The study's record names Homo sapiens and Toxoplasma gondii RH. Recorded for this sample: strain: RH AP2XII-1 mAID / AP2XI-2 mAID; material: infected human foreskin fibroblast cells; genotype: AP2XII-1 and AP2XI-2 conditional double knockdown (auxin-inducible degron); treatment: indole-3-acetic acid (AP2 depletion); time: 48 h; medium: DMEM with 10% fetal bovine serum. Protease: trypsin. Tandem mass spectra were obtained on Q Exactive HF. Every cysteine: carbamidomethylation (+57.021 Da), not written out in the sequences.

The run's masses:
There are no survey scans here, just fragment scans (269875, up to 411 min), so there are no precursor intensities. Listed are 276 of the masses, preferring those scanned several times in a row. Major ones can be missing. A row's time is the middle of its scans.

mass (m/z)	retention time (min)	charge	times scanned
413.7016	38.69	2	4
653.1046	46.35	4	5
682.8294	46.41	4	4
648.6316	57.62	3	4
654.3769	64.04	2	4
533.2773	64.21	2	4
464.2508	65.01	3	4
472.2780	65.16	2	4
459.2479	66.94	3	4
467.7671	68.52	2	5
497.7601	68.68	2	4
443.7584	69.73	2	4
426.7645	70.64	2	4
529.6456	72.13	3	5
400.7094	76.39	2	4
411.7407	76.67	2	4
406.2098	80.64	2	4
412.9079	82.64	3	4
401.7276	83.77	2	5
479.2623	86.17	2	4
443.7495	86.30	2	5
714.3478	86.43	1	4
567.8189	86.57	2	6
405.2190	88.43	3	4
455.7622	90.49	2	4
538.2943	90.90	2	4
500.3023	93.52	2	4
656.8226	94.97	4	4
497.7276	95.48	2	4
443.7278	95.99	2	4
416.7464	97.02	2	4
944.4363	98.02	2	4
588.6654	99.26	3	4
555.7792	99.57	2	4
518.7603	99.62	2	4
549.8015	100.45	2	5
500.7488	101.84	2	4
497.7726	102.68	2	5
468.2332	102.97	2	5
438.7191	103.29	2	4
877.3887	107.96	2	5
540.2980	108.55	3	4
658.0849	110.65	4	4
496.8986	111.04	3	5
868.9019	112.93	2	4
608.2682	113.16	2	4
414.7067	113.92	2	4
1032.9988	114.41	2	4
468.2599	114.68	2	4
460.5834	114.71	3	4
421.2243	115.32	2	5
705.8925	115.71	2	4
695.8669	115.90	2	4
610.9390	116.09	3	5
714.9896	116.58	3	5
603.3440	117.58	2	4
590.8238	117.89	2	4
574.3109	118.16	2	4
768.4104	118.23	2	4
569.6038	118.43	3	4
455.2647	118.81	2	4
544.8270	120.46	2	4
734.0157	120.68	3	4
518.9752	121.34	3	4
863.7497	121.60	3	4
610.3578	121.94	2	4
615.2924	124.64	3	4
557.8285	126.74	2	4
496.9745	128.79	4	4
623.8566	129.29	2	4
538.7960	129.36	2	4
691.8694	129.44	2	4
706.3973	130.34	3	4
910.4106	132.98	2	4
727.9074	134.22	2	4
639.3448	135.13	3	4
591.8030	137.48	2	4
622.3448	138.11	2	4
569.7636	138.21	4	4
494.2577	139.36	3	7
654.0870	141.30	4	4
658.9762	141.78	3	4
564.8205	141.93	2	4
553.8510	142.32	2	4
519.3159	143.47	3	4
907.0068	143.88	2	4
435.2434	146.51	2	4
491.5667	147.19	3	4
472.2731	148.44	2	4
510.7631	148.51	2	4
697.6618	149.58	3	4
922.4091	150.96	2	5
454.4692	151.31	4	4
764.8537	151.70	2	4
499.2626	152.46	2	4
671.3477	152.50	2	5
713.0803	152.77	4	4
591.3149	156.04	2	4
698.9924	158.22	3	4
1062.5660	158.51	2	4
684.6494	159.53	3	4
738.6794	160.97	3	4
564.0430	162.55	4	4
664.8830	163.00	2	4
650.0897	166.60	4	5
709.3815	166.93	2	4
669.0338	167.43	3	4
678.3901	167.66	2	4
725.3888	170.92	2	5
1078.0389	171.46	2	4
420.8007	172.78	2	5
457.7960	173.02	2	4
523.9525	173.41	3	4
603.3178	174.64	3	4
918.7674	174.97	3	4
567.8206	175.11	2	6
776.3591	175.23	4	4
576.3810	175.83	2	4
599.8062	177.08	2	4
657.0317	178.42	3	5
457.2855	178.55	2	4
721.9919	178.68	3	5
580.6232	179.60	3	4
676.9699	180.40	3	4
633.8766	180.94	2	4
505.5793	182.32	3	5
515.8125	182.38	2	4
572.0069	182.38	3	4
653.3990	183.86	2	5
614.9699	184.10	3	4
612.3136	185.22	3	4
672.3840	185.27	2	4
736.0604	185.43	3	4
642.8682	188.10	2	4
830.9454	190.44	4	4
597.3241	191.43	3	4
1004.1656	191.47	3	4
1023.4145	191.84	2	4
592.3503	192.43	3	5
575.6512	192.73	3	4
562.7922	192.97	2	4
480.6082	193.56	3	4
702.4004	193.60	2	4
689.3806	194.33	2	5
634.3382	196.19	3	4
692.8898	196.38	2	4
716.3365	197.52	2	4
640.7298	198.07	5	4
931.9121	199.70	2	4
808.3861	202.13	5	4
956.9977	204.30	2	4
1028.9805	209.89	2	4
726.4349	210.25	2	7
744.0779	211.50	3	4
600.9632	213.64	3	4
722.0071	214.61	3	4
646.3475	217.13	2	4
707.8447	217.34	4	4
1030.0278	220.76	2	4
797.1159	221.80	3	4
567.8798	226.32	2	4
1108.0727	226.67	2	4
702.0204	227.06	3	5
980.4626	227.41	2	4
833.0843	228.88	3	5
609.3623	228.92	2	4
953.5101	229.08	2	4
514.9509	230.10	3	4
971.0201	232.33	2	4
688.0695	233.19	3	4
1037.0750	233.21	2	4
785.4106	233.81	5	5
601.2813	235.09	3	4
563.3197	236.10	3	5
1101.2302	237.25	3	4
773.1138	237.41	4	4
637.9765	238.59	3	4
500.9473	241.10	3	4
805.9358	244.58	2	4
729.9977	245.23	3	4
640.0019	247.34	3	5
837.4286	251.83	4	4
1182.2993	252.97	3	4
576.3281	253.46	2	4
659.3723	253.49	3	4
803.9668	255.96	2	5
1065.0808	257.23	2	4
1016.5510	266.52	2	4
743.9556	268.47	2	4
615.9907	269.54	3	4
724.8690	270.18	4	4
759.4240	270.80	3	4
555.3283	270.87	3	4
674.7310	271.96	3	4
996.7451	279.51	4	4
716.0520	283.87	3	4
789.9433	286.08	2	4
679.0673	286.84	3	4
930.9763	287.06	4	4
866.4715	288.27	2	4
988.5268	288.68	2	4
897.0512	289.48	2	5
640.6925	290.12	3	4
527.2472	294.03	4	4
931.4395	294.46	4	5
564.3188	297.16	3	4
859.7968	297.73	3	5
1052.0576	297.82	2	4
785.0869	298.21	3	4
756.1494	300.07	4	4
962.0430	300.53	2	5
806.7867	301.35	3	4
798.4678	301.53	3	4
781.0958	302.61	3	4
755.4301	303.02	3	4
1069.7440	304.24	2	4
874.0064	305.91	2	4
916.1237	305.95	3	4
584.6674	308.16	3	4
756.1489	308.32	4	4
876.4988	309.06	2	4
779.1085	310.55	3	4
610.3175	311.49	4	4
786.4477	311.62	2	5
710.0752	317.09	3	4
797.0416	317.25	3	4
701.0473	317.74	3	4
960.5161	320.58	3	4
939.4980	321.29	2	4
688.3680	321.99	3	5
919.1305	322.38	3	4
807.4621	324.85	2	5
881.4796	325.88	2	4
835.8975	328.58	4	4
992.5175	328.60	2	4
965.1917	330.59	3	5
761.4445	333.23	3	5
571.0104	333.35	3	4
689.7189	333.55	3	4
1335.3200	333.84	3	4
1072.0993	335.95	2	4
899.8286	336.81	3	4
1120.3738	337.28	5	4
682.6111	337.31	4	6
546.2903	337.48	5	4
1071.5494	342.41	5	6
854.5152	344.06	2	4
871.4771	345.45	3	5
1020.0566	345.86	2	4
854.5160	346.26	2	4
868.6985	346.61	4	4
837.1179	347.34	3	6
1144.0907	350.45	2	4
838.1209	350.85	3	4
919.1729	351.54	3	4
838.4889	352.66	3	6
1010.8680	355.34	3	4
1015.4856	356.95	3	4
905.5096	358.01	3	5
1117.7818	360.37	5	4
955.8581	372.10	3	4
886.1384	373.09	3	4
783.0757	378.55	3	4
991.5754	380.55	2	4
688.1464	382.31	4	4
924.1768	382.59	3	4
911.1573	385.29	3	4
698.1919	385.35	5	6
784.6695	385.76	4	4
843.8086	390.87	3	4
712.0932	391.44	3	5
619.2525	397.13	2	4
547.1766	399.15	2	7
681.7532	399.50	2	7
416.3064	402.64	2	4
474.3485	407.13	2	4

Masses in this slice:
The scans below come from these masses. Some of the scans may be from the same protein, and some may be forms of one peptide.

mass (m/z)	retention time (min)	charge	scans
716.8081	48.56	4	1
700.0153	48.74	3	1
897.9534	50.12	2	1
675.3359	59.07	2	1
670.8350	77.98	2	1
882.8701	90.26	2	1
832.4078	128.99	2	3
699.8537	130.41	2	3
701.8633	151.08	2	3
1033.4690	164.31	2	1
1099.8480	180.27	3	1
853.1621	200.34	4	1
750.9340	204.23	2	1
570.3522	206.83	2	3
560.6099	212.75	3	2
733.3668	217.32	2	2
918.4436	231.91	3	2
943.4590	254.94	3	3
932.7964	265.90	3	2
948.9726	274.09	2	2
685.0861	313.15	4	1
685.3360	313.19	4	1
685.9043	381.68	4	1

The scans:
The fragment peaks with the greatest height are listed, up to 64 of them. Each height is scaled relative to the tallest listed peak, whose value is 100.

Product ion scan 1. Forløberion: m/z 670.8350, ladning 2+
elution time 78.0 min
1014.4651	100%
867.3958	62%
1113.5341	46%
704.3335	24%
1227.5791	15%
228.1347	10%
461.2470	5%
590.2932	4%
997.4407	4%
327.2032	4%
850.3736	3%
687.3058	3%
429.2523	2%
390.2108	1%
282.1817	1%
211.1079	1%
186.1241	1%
Candidate sequences: {"INVFYNEATGGR": "99%"}
Source protein: Tubulin beta chain (P10878, Toxoplasma gondii)
Fragment matches: 1014.4651 is y9; 867.3958 is y8; 1113.5341 is y10; 704.3335 is y7; 1227.5791 is y11; 228.1347 is b2; 461.2470 is y5; 590.2932 is y6; 997.4407 is y9-NH3; 327.2032 is b3; 850.3736 is y8-NH3; 687.3058 is y7-NH3; 390.2108 is y4; 211.1079 is b2-NH3

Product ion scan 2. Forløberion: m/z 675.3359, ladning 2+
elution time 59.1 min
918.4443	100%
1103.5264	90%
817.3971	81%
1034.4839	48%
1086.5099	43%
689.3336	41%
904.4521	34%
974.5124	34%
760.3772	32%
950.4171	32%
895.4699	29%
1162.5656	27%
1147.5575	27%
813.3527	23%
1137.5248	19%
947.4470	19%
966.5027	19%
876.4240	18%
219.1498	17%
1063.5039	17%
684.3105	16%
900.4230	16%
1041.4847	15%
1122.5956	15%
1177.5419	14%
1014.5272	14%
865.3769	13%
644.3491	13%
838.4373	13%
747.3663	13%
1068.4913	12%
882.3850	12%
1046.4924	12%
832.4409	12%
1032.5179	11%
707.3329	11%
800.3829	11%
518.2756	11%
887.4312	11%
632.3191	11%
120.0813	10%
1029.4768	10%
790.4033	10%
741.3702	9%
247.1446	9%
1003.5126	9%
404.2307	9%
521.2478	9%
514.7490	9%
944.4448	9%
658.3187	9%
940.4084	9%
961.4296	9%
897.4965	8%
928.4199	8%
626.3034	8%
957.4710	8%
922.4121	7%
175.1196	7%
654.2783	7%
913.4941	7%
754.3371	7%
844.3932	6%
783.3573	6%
Candidate sequences: {"VFGQTGAGNNWAK": "99%"}
Source protein: Tubulin beta chain (P10878, Toxoplasma gondii)
Fragment matches: 918.4443 is y9; 1103.5264 is y11; 817.3971 is y8; 1086.5099 is y11-NH3; 689.3336 is y6; 760.3772 is y7; 219.1498 is a2; 518.2756 is y4; 632.3191 is y5; 120.0813 is imm(F); 1029.4768 is y10-NH3; 247.1446 is b2; 404.2307 is y3; 514.7490 is y10-H2O²⁺; 928.4199 is b10-H2O

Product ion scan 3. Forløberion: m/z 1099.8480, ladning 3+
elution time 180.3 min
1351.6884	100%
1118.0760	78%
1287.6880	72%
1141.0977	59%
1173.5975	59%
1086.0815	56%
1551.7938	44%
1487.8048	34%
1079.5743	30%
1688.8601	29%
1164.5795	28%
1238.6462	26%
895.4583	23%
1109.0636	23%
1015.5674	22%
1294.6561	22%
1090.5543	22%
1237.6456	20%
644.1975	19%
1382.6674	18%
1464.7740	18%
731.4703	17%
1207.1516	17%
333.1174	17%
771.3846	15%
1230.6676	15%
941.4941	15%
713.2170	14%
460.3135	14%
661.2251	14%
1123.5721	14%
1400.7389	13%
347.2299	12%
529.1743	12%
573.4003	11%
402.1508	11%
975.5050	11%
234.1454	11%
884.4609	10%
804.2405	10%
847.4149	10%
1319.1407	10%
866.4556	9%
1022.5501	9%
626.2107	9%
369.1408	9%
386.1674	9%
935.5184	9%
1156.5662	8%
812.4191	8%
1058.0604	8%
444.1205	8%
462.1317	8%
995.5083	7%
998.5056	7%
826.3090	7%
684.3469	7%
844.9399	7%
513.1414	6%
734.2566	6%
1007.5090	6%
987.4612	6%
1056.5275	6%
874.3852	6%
Candidate sequences: {"EAEGCDCLQGFQITHSLGGGTGSGM[Oxidation]GTLLISK": "99%"}
Source protein: Tubulin beta chain (P10878, Toxoplasma gondii)
Fragment matches: 1351.6884 is y15; 1118.0760 is y23²⁺; 1287.6880 is y15-CH4SO; 1173.5975 is y24-NH3²⁺; 1086.0815 is y23-CH4SO²⁺; 1551.7938 is y17; 1487.8048 is y17-CH4SO; 1079.5743 is y11; 1688.8601 is y18; 1238.6462 is y25²⁺; 895.4583 is y19²⁺; 1109.0636 is y23-H2O²⁺; 1294.6561 is y14; 1237.6456 is y13; 644.1975 is b6-H2O; 1464.7740 is y16; 731.4703 is y7; 1230.6676 is y14-CH4SO; 460.3135 is y4; 347.2299 is y3; 529.1743 is b5-H2O; 573.4003 is y5; 234.1454 is y2; 804.2405 is b7-H2O; 1022.5501 is y10; 369.1408 is b4-H2O; 935.5184 is y9; 462.1317 is internal EGCD; 844.9399 is y18²⁺; 1007.5090 is y21-NH3²⁺

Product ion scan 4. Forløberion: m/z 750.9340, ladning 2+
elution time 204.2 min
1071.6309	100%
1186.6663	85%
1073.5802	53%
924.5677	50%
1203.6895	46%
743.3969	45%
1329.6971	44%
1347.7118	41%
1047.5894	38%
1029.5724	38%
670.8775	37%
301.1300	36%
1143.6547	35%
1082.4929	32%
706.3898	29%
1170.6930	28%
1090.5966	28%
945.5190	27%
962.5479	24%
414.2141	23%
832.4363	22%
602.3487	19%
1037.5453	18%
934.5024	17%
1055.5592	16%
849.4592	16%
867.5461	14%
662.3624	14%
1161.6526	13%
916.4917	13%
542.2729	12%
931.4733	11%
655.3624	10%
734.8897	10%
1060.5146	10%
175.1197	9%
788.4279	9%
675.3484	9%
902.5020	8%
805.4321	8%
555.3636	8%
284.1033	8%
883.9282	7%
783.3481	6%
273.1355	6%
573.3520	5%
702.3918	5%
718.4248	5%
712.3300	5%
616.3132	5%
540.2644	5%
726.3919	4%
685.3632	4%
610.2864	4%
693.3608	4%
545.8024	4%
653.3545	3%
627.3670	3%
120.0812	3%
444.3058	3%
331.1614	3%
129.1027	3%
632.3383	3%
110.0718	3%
Candidate sequences: {"TTGAVFGPQLLQLR": "90%"}
Source protein: Tubulin-specific chaperone C (BN1205_081370, A0A0F7V4W5, Toxoplasma gondii)
Fragment matches: 1071.6309 is y9; 924.5677 is y8; 1170.6930 is y10; 867.5461 is y7; 175.1197 is y1; 616.3132 is b7-H2O; 120.0812 is imm(F); 331.1614 is b4

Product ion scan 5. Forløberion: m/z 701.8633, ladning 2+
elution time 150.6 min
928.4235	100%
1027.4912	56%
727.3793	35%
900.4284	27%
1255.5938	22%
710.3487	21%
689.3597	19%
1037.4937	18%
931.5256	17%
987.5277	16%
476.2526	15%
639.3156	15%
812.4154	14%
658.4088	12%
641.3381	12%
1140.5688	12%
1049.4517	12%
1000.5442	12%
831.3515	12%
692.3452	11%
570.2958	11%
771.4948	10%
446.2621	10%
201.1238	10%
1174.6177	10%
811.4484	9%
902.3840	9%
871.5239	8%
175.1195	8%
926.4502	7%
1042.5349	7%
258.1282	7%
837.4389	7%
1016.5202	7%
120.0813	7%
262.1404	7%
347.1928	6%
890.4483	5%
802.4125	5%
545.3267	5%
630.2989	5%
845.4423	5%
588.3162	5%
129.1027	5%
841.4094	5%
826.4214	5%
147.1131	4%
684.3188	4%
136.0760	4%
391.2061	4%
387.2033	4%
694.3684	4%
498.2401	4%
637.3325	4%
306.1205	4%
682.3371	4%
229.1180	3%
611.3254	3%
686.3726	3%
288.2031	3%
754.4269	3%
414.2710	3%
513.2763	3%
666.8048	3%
Candidate sequences: {"DLDQCLLVVAEK": "90%"}
Source protein: Tubulin-specific chaperone C (BN1205_081370, A0A0F7V4W5, Toxoplasma gondii)
Fragment matches: 931.5256 is y8; 658.4088 is y6; 771.4948 is y7; 446.2621 is y4; 201.1238 is a2; 1174.6177 is y10; 347.1928 is y3; 545.3267 is y5; 129.1027 is y1-H2O; 147.1131 is y1; 229.1180 is b2

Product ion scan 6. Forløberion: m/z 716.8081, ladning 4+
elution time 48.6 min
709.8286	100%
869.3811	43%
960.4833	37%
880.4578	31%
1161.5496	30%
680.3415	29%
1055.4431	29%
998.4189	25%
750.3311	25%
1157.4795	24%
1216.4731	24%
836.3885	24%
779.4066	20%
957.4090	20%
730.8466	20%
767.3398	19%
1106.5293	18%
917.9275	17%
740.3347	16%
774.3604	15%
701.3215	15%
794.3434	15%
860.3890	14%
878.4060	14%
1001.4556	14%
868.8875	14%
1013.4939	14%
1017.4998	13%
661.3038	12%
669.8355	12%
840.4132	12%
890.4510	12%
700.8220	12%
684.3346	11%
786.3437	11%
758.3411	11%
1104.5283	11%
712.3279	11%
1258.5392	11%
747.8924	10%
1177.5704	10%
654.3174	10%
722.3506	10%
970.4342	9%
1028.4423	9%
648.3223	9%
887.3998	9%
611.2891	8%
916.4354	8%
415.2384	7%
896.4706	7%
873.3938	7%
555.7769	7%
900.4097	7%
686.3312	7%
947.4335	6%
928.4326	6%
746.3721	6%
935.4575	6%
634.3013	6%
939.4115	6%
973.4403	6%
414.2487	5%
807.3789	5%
Candidate sequences: {"ETGGQREEEGEEDPCGSHTVYVENR": "90%"}
Source protein: Tubulin-specific chaperone C (BN1205_081370, A0A0F7V4W5, Toxoplasma gondii)
Fragment matches: 709.8286 is y12²⁺; 869.3811 is b8-H2O; 880.4578 is y7; 1161.5496 is y10; 680.3415 is y5; 1055.4431 is b10-H2O; 998.4189 is b9-H2O; 779.4066 is y6; 767.3398 is y13²⁺; 740.3347 is b7-H2O; 701.3215 is y12-NH3²⁺; 1017.4998 is y8; 661.3038 is y11²⁺; 700.8220 is y12-H2O²⁺; 758.3411 is b7; 1104.5283 is y9; 887.3998 is b8; 611.2891 is b6-H2O

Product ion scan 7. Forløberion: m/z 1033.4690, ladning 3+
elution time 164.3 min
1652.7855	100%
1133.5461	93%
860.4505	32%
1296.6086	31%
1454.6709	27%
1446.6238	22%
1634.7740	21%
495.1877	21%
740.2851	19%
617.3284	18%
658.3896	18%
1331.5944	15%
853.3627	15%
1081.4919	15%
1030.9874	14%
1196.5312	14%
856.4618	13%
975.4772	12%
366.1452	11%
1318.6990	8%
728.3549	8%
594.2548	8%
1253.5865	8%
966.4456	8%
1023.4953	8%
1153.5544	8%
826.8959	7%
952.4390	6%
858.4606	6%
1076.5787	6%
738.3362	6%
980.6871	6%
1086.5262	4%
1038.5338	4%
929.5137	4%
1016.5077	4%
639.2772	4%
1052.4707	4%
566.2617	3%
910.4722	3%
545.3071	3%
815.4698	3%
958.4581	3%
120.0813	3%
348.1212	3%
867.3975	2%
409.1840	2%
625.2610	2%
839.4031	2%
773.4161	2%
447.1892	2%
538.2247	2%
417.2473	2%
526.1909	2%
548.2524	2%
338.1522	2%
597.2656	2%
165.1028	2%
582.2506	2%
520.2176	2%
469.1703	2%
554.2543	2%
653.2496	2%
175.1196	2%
Candidate sequences: {"FW[Dioxidation]EVISDEHGVDPTGTYTGDSDLQLER": "90%"}
Source protein: a variant or close relative of Tubulin beta chain (P10878, Toxoplasma gondii)
Fragment matches: 1652.7855 is y15; 1133.5461 is y10; 860.4505 is y7; 1296.6086 is y11; 1454.6709 is y13; 1446.6238 is b12; 1634.7740 is y15-H2O; 495.1877 is b3; 658.3896 is y5; 1331.5944 is b11; 1030.9874 is y19²⁺; 1196.5312 is y22²⁺; 975.4772 is y8; 366.1452 is b2; 594.2548 is b4; 826.8959 is y15²⁺; 566.2617 is a4; 545.3071 is y4; 958.4581 is y8-NH3; 120.0813 is imm(F); 348.1212 is internal W[Dioxidation]E; 409.1840 is internal HGVD; 773.4161 is y6; 447.1892 is internal W[Dioxidation]EV; 417.2473 is y3; 338.1522 is a2; 469.1703 is internal SDEH; 175.1196 is y1

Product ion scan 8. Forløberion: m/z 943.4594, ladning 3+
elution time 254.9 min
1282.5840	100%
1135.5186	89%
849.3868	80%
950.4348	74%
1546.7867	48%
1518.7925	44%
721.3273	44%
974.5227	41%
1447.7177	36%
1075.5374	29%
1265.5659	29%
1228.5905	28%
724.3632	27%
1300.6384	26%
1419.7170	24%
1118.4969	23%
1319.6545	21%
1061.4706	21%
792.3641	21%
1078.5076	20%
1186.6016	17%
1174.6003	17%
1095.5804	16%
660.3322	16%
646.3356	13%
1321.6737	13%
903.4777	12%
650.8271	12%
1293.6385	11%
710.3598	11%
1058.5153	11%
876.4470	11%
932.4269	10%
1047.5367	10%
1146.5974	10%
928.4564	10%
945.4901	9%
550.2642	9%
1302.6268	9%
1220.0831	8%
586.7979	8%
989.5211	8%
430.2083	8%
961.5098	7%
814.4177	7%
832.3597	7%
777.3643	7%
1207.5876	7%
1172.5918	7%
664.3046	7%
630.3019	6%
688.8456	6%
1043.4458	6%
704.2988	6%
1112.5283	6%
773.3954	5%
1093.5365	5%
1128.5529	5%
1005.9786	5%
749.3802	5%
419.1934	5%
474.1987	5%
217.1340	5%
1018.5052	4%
Candidate sequences: {"AGPFGQLFRPDNFVFGQTGAGNNW[Dioxidation]AK": "85%"}
Source protein: Tubulin beta chain (P10878, Toxoplasma gondii)
Fragment matches: 1282.5840 is y12; 1135.5186 is y11; 849.3868 is y8; 950.4348 is y9; 1546.7867 is b14; 1518.7925 is a14; 721.3273 is y6; 974.5227 is b9; 1447.7177 is b13; 1265.5659 is y12-NH3; 1228.5905 is y22²⁺; 724.3632 is b13²⁺; 1300.6384 is b12; 1419.7170 is a13; 1118.4969 is y11-NH3; 1061.4706 is y10-NH3; 792.3641 is y7; 1186.6016 is b11; 650.8271 is b12²⁺; 932.4269 is y9-H2O; 550.2642 is y4; 1220.0831 is y22-NH3²⁺; 430.2083 is b5; 832.3597 is y8-NH3; 664.3046 is y5; 704.2988 is y6-NH3; 1005.9786 is y18²⁺; 419.1934 is y3-NH3; 474.1987 is internal PDNF

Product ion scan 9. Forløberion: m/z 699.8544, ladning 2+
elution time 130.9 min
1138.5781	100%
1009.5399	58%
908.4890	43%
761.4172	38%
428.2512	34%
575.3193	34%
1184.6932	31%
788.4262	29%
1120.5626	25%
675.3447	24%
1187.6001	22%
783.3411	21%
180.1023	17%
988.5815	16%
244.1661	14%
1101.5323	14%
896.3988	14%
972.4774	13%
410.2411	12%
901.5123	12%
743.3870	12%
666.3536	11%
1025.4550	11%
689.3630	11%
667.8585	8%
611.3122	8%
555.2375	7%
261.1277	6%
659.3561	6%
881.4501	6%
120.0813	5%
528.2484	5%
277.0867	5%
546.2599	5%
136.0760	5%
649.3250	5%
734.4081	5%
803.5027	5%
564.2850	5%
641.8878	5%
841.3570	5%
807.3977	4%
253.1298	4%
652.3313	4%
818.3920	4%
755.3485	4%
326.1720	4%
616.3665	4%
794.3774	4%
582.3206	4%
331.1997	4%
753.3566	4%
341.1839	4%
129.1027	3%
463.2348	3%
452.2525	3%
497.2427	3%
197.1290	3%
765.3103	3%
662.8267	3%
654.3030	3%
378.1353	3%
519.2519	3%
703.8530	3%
Candidate sequences: {"IM[Oxidation]ETFSVFPSPK": "99%"}
Source protein: Tubulin beta chain (P10878, Toxoplasma gondii)
Fragment matches: 1138.5781 is y10; 1009.5399 is y9; 908.4890 is y8; 761.4172 is y7; 428.2512 is y4; 575.3193 is y5; 1120.5626 is y10-H2O; 244.1661 is y2; 410.2411 is y4-H2O; 667.8585 is precursor-CH4SO²⁺; 261.1277 is b2; 120.0813 is imm(F); 277.0867 is internal M[Oxidation]E; 326.1720 is b3-CH4SO; 331.1997 is y3; 129.1027 is y1-H2O; 197.1290 is b2-CH4SO; 378.1353 is internal M[Oxidation]ET

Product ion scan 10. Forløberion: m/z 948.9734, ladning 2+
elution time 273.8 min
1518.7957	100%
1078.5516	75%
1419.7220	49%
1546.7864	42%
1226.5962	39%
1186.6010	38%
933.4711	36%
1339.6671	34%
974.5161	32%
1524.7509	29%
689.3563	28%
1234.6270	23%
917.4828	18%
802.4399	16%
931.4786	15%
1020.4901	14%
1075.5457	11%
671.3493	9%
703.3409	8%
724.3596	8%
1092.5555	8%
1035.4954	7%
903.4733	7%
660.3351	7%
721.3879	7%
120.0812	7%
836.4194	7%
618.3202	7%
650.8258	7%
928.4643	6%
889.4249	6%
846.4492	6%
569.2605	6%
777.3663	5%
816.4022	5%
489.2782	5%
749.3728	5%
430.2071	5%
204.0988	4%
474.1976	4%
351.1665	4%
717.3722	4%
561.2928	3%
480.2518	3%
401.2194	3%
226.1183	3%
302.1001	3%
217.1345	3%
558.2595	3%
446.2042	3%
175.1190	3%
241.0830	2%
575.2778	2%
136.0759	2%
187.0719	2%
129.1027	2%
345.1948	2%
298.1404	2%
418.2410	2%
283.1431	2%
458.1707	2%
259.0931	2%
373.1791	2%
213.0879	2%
Relative to scan 8, this peptide measures about 931.42 Da lighter. Shared peaks include that scan's b5, b9, b11, b12²⁺, b13²⁺ and b14. Moved by the same mass: scan 8's y11 to 204.0988 (y2 here), y12 to 351.1665 (y3 here).
Candidate sequences: {"AGPFGQLFRPDNFVFGQ": "99%"}
Source protein: Tubulin beta chain (P10878, Toxoplasma gondii)
Fragment matches: 1546.7864 is b14; 1226.5962 is y10; 1186.6010 is b11; 1339.6671 is y11; 974.5161 is b9; 1524.7509 is y13; 671.3493 is b7; 724.3596 is b13²⁺; 120.0812 is imm(F); 836.4194 is y14²⁺; 650.8258 is b12²⁺; 430.2071 is b5; 204.0988 is y2; 474.1976 is internal PDNF; 351.1665 is y3; 226.1183 is b3; 558.2595 is b6; 187.0719 is y2-NH3

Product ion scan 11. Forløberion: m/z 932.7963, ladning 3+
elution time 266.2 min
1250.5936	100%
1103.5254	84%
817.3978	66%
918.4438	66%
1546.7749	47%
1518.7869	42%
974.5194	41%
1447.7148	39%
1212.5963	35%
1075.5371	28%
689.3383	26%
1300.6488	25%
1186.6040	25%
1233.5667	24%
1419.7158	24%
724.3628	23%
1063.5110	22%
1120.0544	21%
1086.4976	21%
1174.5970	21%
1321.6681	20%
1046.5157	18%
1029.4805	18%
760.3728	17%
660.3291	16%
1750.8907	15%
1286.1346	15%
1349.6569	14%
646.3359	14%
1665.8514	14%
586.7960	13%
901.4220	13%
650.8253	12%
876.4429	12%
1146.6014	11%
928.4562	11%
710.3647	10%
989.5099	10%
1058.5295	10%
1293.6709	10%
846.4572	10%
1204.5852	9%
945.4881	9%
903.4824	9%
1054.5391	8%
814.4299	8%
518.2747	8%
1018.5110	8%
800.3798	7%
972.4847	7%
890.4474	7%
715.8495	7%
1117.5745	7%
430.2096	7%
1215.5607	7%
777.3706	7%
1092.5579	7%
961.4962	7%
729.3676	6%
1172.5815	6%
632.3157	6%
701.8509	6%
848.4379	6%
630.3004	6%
Compared with scan 8, the neutral mass is about 31.99 Da lighter. Shared peaks include scan 8's b5, b9, b11, b12, b12²⁺, b13, b13²⁺ and b14. Shifted by that mass: that scan's y4 to 518.2747, y5 to 632.3157, y6 to 689.3383, y7 to 760.3728, y8 to 817.3978.
Candidate sequences: {"AGPFGQLFRPDNFVFGQTGAGNNWAK": "99%"}
Source protein: Tubulin beta chain (P10878, Toxoplasma gondii)
Fragment matches: 1250.5936 is y12; 1103.5254 is y11; 817.3978 is y8; 918.4438 is y9; 1546.7749 is b14; 1518.7869 is a14; 974.5194 is b9; 1447.7148 is b13; 1212.5963 is y22²⁺; 689.3383 is y6; 1300.6488 is b12; 1186.6040 is b11; 1233.5667 is y12-NH3; 1419.7158 is a13; 724.3628 is b13²⁺; 1063.5110 is y19²⁺; 1120.0544 is y20²⁺; 1086.4976 is y11-NH3; 1046.5157 is y10; 1029.4805 is y10-NH3; 760.3728 is y7; 1750.8907 is b16; 1286.1346 is y23²⁺; 1349.6569 is y13; 901.4220 is y9-NH3; 650.8253 is b12²⁺; 518.2747 is y4; 800.3798 is y8-NH3; 715.8495 is b13-NH3²⁺; 430.2096 is b5; 632.3157 is y5

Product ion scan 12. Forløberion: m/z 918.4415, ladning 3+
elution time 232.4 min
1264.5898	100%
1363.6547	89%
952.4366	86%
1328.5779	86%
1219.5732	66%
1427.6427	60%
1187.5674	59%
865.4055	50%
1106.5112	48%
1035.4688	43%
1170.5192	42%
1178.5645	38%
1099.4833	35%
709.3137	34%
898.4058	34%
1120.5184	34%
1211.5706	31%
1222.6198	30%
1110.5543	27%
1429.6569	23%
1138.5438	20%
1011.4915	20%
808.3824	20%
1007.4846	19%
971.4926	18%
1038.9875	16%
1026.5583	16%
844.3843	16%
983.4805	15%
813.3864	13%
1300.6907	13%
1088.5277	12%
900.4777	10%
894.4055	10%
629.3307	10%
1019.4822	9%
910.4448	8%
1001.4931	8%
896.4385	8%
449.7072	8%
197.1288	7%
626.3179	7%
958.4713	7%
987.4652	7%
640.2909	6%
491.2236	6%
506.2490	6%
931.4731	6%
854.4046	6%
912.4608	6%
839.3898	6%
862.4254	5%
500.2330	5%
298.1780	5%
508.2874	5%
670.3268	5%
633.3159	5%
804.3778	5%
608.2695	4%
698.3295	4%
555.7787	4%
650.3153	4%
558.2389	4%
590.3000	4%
Candidate sequences: {"LTTPTYGDLNHLVSAAM[Oxidation]SGVTCCLR": "99%"}
Source protein: Tubulin beta chain (P10878, Toxoplasma gondii)
Fragment matches: 1363.6547 is y13-CH4SO; 952.4366 is y8; 1328.5779 is y12; 1219.5732 is y22²⁺; 1427.6427 is y13; 1187.5674 is y22-CH4SO²⁺; 865.4055 is y7; 1106.5112 is y10-CH4SO; 1035.4688 is y9-CH4SO; 1170.5192 is y10; 1099.4833 is y9; 709.3137 is y5; 1120.5184 is y20²⁺; 808.3824 is y6; 1038.9875 is y19²⁺; 813.3864 is y22³⁺; 1088.5277 is y20-CH4SO²⁺; 197.1288 is b2-H2O; 298.1780 is b3-H2O; 608.2695 is y4

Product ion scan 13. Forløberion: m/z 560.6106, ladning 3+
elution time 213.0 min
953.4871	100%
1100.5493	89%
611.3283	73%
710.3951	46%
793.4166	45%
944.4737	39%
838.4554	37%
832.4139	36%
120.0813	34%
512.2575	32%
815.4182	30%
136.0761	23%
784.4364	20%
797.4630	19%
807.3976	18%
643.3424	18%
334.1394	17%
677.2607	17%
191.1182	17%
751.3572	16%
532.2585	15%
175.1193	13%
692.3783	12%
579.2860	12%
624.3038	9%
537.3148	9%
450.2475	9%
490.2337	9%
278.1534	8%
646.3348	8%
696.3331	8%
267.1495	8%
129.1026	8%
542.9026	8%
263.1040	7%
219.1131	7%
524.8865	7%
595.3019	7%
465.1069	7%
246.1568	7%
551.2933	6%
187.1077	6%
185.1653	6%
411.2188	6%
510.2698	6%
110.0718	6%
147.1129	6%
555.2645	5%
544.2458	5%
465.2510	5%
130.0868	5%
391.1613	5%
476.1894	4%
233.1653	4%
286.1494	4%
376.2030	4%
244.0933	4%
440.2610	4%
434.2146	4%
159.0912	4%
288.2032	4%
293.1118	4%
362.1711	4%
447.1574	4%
Candidate sequences: {"AFDVFFDQVVHEAR": "99%"}
Source protein: Tubulin-specific chaperone C (BN1205_081370, A0A0F7V4W5, Toxoplasma gondii)
Fragment matches: 953.4871 is y8; 1100.5493 is y9; 611.3283 is y5; 710.3951 is y6; 838.4554 is y7; 120.0813 is imm(F); 512.2575 is y4; 334.1394 is b3; 191.1182 is a2; 175.1193 is y1; 692.3783 is y6-H2O; 490.2337 is internal FDQV; 263.1040 is internal FD; 219.1131 is b2; 246.1568 is y2; 411.2188 is y7-NH3²⁺; 110.0718 is imm(H); 391.1613 is internal FDQ; 244.0933 is internal DQ; 362.1711 is internal FDV

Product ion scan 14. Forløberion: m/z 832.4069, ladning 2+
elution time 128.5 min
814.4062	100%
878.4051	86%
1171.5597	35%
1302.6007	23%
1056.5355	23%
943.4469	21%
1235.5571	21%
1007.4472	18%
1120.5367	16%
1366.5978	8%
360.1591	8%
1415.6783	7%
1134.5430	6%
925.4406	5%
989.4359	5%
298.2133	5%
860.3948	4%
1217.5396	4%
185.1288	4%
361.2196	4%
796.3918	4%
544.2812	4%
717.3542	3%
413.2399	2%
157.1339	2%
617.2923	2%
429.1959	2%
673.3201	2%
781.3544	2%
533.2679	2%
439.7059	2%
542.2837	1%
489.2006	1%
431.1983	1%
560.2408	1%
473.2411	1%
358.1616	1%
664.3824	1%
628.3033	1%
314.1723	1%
Candidate sequences: {"AILMDLEPGTM[Oxidation]DSVR": "99%"}
Source protein: Tubulin beta chain (P10878, Toxoplasma gondii)
Fragment matches: 814.4062 is y8-CH4SO; 878.4051 is y8; 1171.5597 is y11-CH4SO; 1302.6007 is y12-CH4SO; 1056.5355 is y10-CH4SO; 943.4469 is y9-CH4SO; 1235.5571 is y11; 1007.4472 is y9; 1120.5367 is y10; 1366.5978 is y12; 360.1591 is internal LMD; 1415.6783 is y13-CH4SO; 989.4359 is y9-H2O; 298.2133 is b3; 860.3948 is y8-H2O; 1217.5396 is y11-H2O; 185.1288 is b2; 361.2196 is y3; 544.2812 is b5; 717.3542 is y7-CH4SO; 157.1339 is a2; 781.3544 is y7; 439.7059 is y8²⁺; 489.2006 is internal MDLE; 473.2411 is internal ILMD; 358.1616 is internal DLE

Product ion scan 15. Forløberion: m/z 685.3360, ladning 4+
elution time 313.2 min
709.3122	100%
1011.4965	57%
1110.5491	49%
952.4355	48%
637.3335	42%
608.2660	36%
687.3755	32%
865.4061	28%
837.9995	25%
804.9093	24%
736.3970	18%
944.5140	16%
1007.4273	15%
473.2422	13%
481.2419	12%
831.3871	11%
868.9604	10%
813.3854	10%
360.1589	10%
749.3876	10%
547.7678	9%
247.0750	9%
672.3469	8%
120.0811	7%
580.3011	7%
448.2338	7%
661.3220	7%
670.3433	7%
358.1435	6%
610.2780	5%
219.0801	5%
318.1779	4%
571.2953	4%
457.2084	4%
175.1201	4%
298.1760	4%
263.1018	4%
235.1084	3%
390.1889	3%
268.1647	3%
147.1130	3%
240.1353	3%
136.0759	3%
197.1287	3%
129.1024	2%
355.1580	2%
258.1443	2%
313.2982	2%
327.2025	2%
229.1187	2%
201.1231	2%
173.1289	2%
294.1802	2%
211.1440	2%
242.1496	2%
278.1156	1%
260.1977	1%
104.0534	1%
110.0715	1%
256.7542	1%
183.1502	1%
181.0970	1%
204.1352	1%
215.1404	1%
Candidate sequences: {"LTTPTYGDLNHLVSAAMSGVTCCLR as its M+1 isotope": "85%"}
Source protein: Tubulin beta chain (P10878, Toxoplasma gondii)
Fragment matches: 709.3122 is y5; 952.4355 is y8; 608.2660 is y4; 865.4061 is y7; 831.3871 is y15²⁺; 448.2338 is y3; 175.1201 is y1; 298.1760 is b3-H2O; 240.1353 is internal VSA-H2O; 136.0759 is imm(Y); 197.1287 is b2-H2O; 355.1580 is y5²⁺; 258.1443 is internal VSA; 104.0534 is imm(M); 110.0715 is imm(H); 215.1404 is b2

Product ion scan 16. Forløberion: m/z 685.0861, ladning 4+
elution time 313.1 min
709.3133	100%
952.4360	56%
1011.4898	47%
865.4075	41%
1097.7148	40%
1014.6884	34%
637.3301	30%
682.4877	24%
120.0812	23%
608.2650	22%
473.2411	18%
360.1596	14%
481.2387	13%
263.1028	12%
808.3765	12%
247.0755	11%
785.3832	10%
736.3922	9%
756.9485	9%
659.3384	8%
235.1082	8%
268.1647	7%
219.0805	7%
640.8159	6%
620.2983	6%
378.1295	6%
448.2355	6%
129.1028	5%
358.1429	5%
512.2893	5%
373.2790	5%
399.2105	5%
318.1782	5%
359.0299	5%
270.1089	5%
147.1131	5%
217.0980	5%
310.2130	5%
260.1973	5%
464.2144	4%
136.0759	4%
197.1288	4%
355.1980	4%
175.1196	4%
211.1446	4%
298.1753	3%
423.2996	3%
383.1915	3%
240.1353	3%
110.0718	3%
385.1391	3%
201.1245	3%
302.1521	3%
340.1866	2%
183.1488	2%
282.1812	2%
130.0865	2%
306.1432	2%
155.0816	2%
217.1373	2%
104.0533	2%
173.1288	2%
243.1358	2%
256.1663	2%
Relative to scan 12, the neutral mass is about 15.99 Da lighter. Shared peaks include scan 12's y4, y5, y6, y7 and y8.
Candidate sequences: {"LTTPTYGDLNHLVSAAMSGVTCCLR": "90%"}
Source protein: Tubulin beta chain (P10878, Toxoplasma gondii)
Fragment matches: 709.3133 is y5; 952.4360 is y8; 865.4075 is y7; 608.2650 is y4; 808.3765 is y6; 659.3384 is b6-H2O; 448.2355 is y3; 136.0759 is imm(Y); 197.1288 is b2-H2O; 175.1196 is y1; 298.1753 is b3-H2O; 110.0718 is imm(H); 104.0533 is imm(M)

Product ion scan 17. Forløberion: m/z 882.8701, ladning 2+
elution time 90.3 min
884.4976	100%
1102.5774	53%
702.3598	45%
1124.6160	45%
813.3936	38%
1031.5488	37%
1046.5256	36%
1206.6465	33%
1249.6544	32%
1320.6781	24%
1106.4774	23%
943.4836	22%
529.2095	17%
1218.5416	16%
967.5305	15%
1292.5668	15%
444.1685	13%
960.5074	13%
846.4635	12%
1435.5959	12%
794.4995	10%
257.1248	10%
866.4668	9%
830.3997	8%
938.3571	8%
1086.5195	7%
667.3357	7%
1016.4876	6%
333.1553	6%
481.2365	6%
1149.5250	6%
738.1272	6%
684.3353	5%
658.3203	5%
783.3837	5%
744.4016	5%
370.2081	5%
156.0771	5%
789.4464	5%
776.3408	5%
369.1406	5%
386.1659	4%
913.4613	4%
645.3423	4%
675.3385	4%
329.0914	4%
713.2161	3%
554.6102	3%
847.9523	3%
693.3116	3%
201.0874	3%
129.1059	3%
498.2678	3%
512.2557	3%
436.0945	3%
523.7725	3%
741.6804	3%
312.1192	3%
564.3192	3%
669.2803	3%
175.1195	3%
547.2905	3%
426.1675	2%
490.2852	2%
Candidate sequences: {"EAEGCDCLQGFQITH": "99%"}
Source protein: Tubulin beta chain (P10878, Toxoplasma gondii)
Fragment matches: 702.3598 is y6; 813.3936 is y7-NH3; 1218.5416 is y10; 1435.5959 is y12; 257.1248 is y2; 1086.5195 is y9-NH3; 333.1553 is internal QGF; 481.2365 is y4-NH3; 684.3353 is y6-H2O; 370.2081 is y3; 156.0771 is y1; 369.1406 is b4-H2O; 645.3423 is y5; 201.0874 is b2; 498.2678 is y4; 436.0945 is internal CDC; 312.1192 is b3-H2O

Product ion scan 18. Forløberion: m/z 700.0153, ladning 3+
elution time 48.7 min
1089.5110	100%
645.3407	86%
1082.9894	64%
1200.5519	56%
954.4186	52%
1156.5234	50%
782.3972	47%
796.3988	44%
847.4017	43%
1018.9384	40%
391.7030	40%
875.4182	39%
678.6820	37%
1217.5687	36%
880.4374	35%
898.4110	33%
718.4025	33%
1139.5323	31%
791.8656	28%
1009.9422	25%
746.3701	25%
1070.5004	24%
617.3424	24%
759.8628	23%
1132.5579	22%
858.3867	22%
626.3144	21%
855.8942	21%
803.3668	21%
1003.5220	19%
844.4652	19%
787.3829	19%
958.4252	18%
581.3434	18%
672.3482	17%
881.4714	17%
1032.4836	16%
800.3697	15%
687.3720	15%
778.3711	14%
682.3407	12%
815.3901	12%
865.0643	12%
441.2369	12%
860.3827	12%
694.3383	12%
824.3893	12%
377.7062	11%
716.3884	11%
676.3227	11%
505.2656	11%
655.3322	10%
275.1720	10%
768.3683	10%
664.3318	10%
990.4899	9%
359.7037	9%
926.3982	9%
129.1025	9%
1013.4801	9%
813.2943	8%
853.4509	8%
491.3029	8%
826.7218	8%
Candidate sequences: {"M[Oxidation]REIVHVQGGQCGNQIGAK": "99%"}
Source protein: Tubulin beta chain (P10878, Toxoplasma gondii)
Fragment matches: 1089.5110 is y11; 645.3407 is b5; 1200.5519 is y12-NH3; 782.3972 is b6; 847.4017 is y8; 391.7030 is b6²⁺; 678.6820 is precursor-CH4SO³⁺; 1217.5687 is y12; 718.4025 is b6-CH4SO; 791.8656 is b14²⁺; 617.3424 is a5; 626.3144 is b11²⁺; 855.8942 is b15²⁺; 581.3434 is b5-CH4SO; 881.4714 is b7; 1032.4836 is y10; 687.3720 is y7; 441.2369 is b7²⁺; 694.3383 is precursor-NH3³⁺; 505.2656 is b8²⁺; 275.1720 is y3; 768.3683 is y15-NH3²⁺; 129.1025 is y1-H2O

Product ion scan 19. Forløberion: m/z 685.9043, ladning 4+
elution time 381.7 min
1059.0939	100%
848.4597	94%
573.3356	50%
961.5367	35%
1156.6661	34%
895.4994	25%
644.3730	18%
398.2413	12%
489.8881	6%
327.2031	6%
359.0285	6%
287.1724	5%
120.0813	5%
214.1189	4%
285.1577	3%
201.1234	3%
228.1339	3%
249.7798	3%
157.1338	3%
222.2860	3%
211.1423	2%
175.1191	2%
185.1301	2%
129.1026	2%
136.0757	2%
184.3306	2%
Candidate sequences: {"LAVNLIPFPRLHFFLIGFAPLTSR as its M+1 isotope": "90%"}
Source protein: a variant or close relative of Tubulin beta chain (P10878, Toxoplasma gondii)
Fragment matches: 848.4597 is y8; 573.3356 is y5; 961.5367 is y9; 644.3730 is y6; 398.2413 is b4; 327.2031 is internal VNL; 287.1724 is y5²⁺; 120.0813 is imm(F); 214.1189 is internal VN; 285.1577 is internal AVN; 228.1339 is internal NL; 157.1338 is a2; 211.1423 is internal IP; 175.1191 is y1; 185.1301 is b2

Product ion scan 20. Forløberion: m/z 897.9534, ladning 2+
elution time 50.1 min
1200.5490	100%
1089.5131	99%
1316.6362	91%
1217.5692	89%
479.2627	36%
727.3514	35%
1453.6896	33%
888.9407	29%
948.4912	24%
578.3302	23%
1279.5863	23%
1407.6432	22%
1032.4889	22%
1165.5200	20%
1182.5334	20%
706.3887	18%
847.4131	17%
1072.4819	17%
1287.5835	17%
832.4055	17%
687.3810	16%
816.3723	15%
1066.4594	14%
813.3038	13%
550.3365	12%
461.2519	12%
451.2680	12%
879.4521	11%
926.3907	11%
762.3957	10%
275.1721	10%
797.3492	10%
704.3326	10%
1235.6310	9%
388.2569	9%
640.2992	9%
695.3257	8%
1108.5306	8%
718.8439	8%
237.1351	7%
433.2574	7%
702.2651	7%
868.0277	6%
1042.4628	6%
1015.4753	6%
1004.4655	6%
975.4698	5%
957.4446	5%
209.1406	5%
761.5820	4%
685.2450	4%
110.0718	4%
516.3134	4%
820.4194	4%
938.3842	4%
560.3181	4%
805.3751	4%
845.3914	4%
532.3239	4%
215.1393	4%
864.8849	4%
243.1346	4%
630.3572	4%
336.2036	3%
Against scan 18, this peptide measures about 303.13 Da lighter. Shared peaks include that scan's y3, y7, y8, y10, y11 and y12. Moved by the same mass, divided by the ion's charge: that scan's b6 to 479.2627 (b4 here), b7 to 578.3302 (b5 here), b14²⁺ to 640.2992 (b12²⁺ here), b15²⁺ to 704.3326 (b13²⁺ here).
Candidate sequences: {"EIVHVQGGQCGNQIGAK": "99%"}
Source protein: Tubulin beta chain (P10878, Toxoplasma gondii)
Fragment matches: 1200.5490 is y12-NH3; 1089.5131 is y11; 1316.6362 is y13; 1217.5692 is y12; 479.2627 is b4; 727.3514 is y14²⁺; 1453.6896 is y14; 888.9407 is precursor-H2O²⁺; 948.4912 is b9; 578.3302 is b5; 1279.5863 is b12; 1407.6432 is b13; 1032.4889 is y10; 706.3887 is b6; 847.4131 is y8; 1072.4819 is y11-NH3; 687.3810 is y7; 550.3365 is a5; 461.2519 is b4-H2O; 451.2680 is a4; 275.1721 is y3; 704.3326 is b13²⁺; 388.2569 is y4; 640.2992 is b12²⁺; 695.3257 is b13-H2O²⁺; 1108.5306 is b10; 718.8439 is y14-NH3²⁺; 237.1351 is internal VH; 1015.4753 is y10-NH3; 975.4698 is y9; 209.1406 is internal VH-CO; 110.0718 is imm(H); 516.3134 is y5; 560.3181 is b5-H2O; 215.1393 is a2; 243.1346 is b2; 630.3572 is y6; 336.2036 is internal VHV

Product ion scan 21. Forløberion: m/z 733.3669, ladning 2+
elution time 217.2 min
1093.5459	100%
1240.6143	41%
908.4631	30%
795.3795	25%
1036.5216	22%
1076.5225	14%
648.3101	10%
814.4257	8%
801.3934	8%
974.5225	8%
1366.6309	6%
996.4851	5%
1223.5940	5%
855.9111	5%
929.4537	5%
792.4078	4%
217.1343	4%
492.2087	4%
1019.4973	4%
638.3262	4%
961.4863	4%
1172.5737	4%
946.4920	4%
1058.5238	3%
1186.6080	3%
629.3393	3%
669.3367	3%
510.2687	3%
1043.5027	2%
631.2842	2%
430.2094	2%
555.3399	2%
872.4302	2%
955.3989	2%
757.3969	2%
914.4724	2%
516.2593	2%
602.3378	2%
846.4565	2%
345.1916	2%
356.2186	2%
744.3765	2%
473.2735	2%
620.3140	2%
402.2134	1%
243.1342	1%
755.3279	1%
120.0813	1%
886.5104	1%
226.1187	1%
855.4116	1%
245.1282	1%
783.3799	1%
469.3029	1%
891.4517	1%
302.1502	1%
Relative to scan 10, the neutral mass is about 431.21 Da lighter. Shared peaks include scan 10's b3, b5, b9 and b11. Moved by the same mass: scan 10's y10 to 795.3795 (y6 here), y11 to 908.4631 (y7 here), y13 to 1093.5459 (y9 here).
Candidate sequences: {"AGPFGQLFRPDNF": "99%"}
Source protein: Tubulin beta chain (P10878, Toxoplasma gondii)
Fragment matches: 1093.5459 is y9; 1240.6143 is y10; 908.4631 is y7; 795.3795 is y6; 1036.5216 is y8; 1076.5225 is y9-NH3; 648.3101 is y5; 801.3934 is b8-NH3; 974.5225 is b9; 1223.5940 is y10-NH3; 217.1343 is internal PF-CO; 492.2087 is y4; 1019.4973 is y8-NH3; 1186.6080 is b11; 669.3367 is y11²⁺; 631.2842 is y5-NH3; 430.2094 is b5; 516.2593 is internal FRPD; 402.2134 is a5; 120.0813 is imm(F); 226.1187 is b3; 245.1282 is internal PF; 302.1502 is internal GPF

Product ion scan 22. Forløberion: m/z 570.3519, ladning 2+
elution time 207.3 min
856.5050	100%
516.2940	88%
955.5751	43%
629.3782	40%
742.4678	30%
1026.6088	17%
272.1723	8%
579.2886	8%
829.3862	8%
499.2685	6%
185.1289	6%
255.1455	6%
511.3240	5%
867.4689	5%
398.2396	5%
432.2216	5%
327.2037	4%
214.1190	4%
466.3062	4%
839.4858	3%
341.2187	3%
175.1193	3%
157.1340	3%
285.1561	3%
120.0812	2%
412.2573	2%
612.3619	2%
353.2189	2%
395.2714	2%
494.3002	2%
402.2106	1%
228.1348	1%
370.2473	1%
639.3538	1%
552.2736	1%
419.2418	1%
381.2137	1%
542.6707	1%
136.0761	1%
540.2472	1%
Candidate sequences: {"LAVNLIPFPR": "99%"}
Source protein: a variant or close relative of Tubulin beta chain (P10878, Toxoplasma gondii)
Fragment matches: 856.5050 is y7; 516.2940 is y4; 955.5751 is y8; 629.3782 is y5; 742.4678 is y6; 1026.6088 is y9; 272.1723 is y2; 499.2685 is y4-NH3; 185.1289 is b2; 255.1455 is y2-NH3; 511.3240 is b5; 398.2396 is b4; 327.2037 is internal VNL; 214.1190 is internal VN; 839.4858 is y7-NH3; 341.2187 is internal NLI; 175.1193 is y1; 157.1340 is a2; 285.1561 is internal AVN; 120.0812 is imm(F); 494.3002 is b5-NH3; 402.2106 is y3-NH3; 228.1348 is internal NL; 370.2473 is a4; 419.2418 is y3; 381.2137 is b4-NH3

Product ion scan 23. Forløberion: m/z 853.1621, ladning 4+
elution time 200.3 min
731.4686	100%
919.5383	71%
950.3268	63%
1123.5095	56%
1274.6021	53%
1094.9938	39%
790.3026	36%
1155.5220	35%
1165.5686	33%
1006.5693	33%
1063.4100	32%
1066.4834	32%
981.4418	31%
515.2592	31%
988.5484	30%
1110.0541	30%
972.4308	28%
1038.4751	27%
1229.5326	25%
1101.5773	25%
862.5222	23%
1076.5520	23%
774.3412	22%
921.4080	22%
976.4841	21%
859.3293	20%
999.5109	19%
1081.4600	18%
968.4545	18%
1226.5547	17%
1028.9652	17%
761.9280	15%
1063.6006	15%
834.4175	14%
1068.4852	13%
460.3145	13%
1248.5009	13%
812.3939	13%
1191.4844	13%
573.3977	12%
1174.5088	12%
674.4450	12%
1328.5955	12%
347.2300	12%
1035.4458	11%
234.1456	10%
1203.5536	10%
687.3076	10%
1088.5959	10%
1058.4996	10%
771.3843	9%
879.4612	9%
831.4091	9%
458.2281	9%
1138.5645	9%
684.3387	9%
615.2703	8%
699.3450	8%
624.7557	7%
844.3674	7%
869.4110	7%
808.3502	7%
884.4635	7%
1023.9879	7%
Compared with scan 3, this peptide measures about 112.10 Da heavier. Shared peaks include that scan's y2, y3, y4, y5 and y7.
Candidate sequences: {"KEAEGCDCLQGFQITHSLGGGTGSGMGTLLISK": "99%"}
Source protein: Tubulin beta chain (P10878, Toxoplasma gondii)
Fragment matches: 731.4686 is y7; 919.5383 is y9; 950.3268 is b8; 1123.5095 is b21²⁺; 1094.9938 is b20²⁺; 790.3026 is b7; 1006.5693 is y10; 1063.4100 is b9; 1066.4834 is b19²⁺; 981.4418 is b17²⁺; 988.5484 is y10-H2O; 972.4308 is b17-H2O²⁺; 1101.5773 is y23-NH3²⁺; 862.5222 is y8; 999.5109 is y21-NH3²⁺; 1028.9652 is b18-H2O²⁺; 1063.6006 is y11; 460.3145 is y4; 1248.5009 is b11; 1191.4844 is b10; 573.3977 is y5; 674.4450 is y6; 347.2300 is y3; 234.1456 is y2; 458.2281 is b4; 624.7557 is b11²⁺

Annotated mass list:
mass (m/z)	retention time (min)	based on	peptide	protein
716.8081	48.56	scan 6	ETGGQREEEGEEDPCGSHTVYVENR	Tubulin-specific chaperone C (A0A0F7V4W5)
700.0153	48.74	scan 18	M[Oxidation]REIVHVQGGQCGNQIGAK	Tubulin beta chain (P10878)
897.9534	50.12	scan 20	EIVHVQGGQCGNQIGAK	Tubulin beta chain (P10878)
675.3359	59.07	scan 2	VFGQTGAGNNWAK	Tubulin beta chain (P10878)
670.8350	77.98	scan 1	INVFYNEATGGR	Tubulin beta chain (P10878)
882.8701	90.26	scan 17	EAEGCDCLQGFQITH	Tubulin beta chain (P10878)
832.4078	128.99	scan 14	AILMDLEPGTM[Oxidation]DSVR	Tubulin beta chain (P10878)
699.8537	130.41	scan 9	IM[Oxidation]ETFSVFPSPK	Tubulin beta chain (P10878)
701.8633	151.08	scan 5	DLDQCLLVVAEK	Tubulin-specific chaperone C (A0A0F7V4W5)
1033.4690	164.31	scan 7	FW[Dioxidation]EVISDEHGVDPTGTYTGDSDLQLER	a variant or close relative of Tubulin beta chain (P10878)
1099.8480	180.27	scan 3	EAEGCDCLQGFQITHSLGGGTGSGM[Oxidation]GTLLISK	Tubulin beta chain (P10878)
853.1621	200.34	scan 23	KEAEGCDCLQGFQITHSLGGGTGSGMGTLLISK	Tubulin beta chain (P10878)
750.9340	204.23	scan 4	TTGAVFGPQLLQLR	Tubulin-specific chaperone C (A0A0F7V4W5)
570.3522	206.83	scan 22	LAVNLIPFPR	a variant or close relative of Tubulin beta chain (P10878)
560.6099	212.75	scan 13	AFDVFFDQVVHEAR	Tubulin-specific chaperone C (A0A0F7V4W5)
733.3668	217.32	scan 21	AGPFGQLFRPDNF	Tubulin beta chain (P10878)
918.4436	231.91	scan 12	LTTPTYGDLNHLVSAAM[Oxidation]SGVTCCLR	Tubulin beta chain (P10878)
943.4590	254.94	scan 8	AGPFGQLFRPDNFVFGQTGAGNNW[Dioxidation]AK	Tubulin beta chain (P10878)
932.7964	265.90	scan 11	AGPFGQLFRPDNFVFGQTGAGNNWAK	Tubulin beta chain (P10878)
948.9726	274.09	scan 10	AGPFGQLFRPDNFVFGQ	Tubulin beta chain (P10878)
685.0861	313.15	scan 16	LTTPTYGDLNHLVSAAMSGVTCCLR	Tubulin beta chain (P10878)
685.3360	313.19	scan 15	LTTPTYGDLNHLVSAAMSGVTCCLR as its M+1 isotope	Tubulin beta chain (P10878)
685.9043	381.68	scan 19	LAVNLIPFPRLHFFLIGFAPLTSR as its M+1 isotope	a variant or close relative of Tubulin beta chain (P10878)

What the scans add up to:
- Scans 1, 2, 3, 7, 8, 9, 10, 11, 12, 14, 15, 16, 17, 18, 19, 20, 21, 22 and 23: 16 peptides of Tubulin beta chain (P10878, Toxoplasma gondii) or of its close relatives.
- Scans 4, 5, 6 and 13: 4 peptides of Tubulin-specific chaperone C (BN1205_081370, A0A0F7V4W5, Toxoplasma gondii). These scans cover residues 33-46, 201-225, 246-257 and 320-333 of its 474 residues.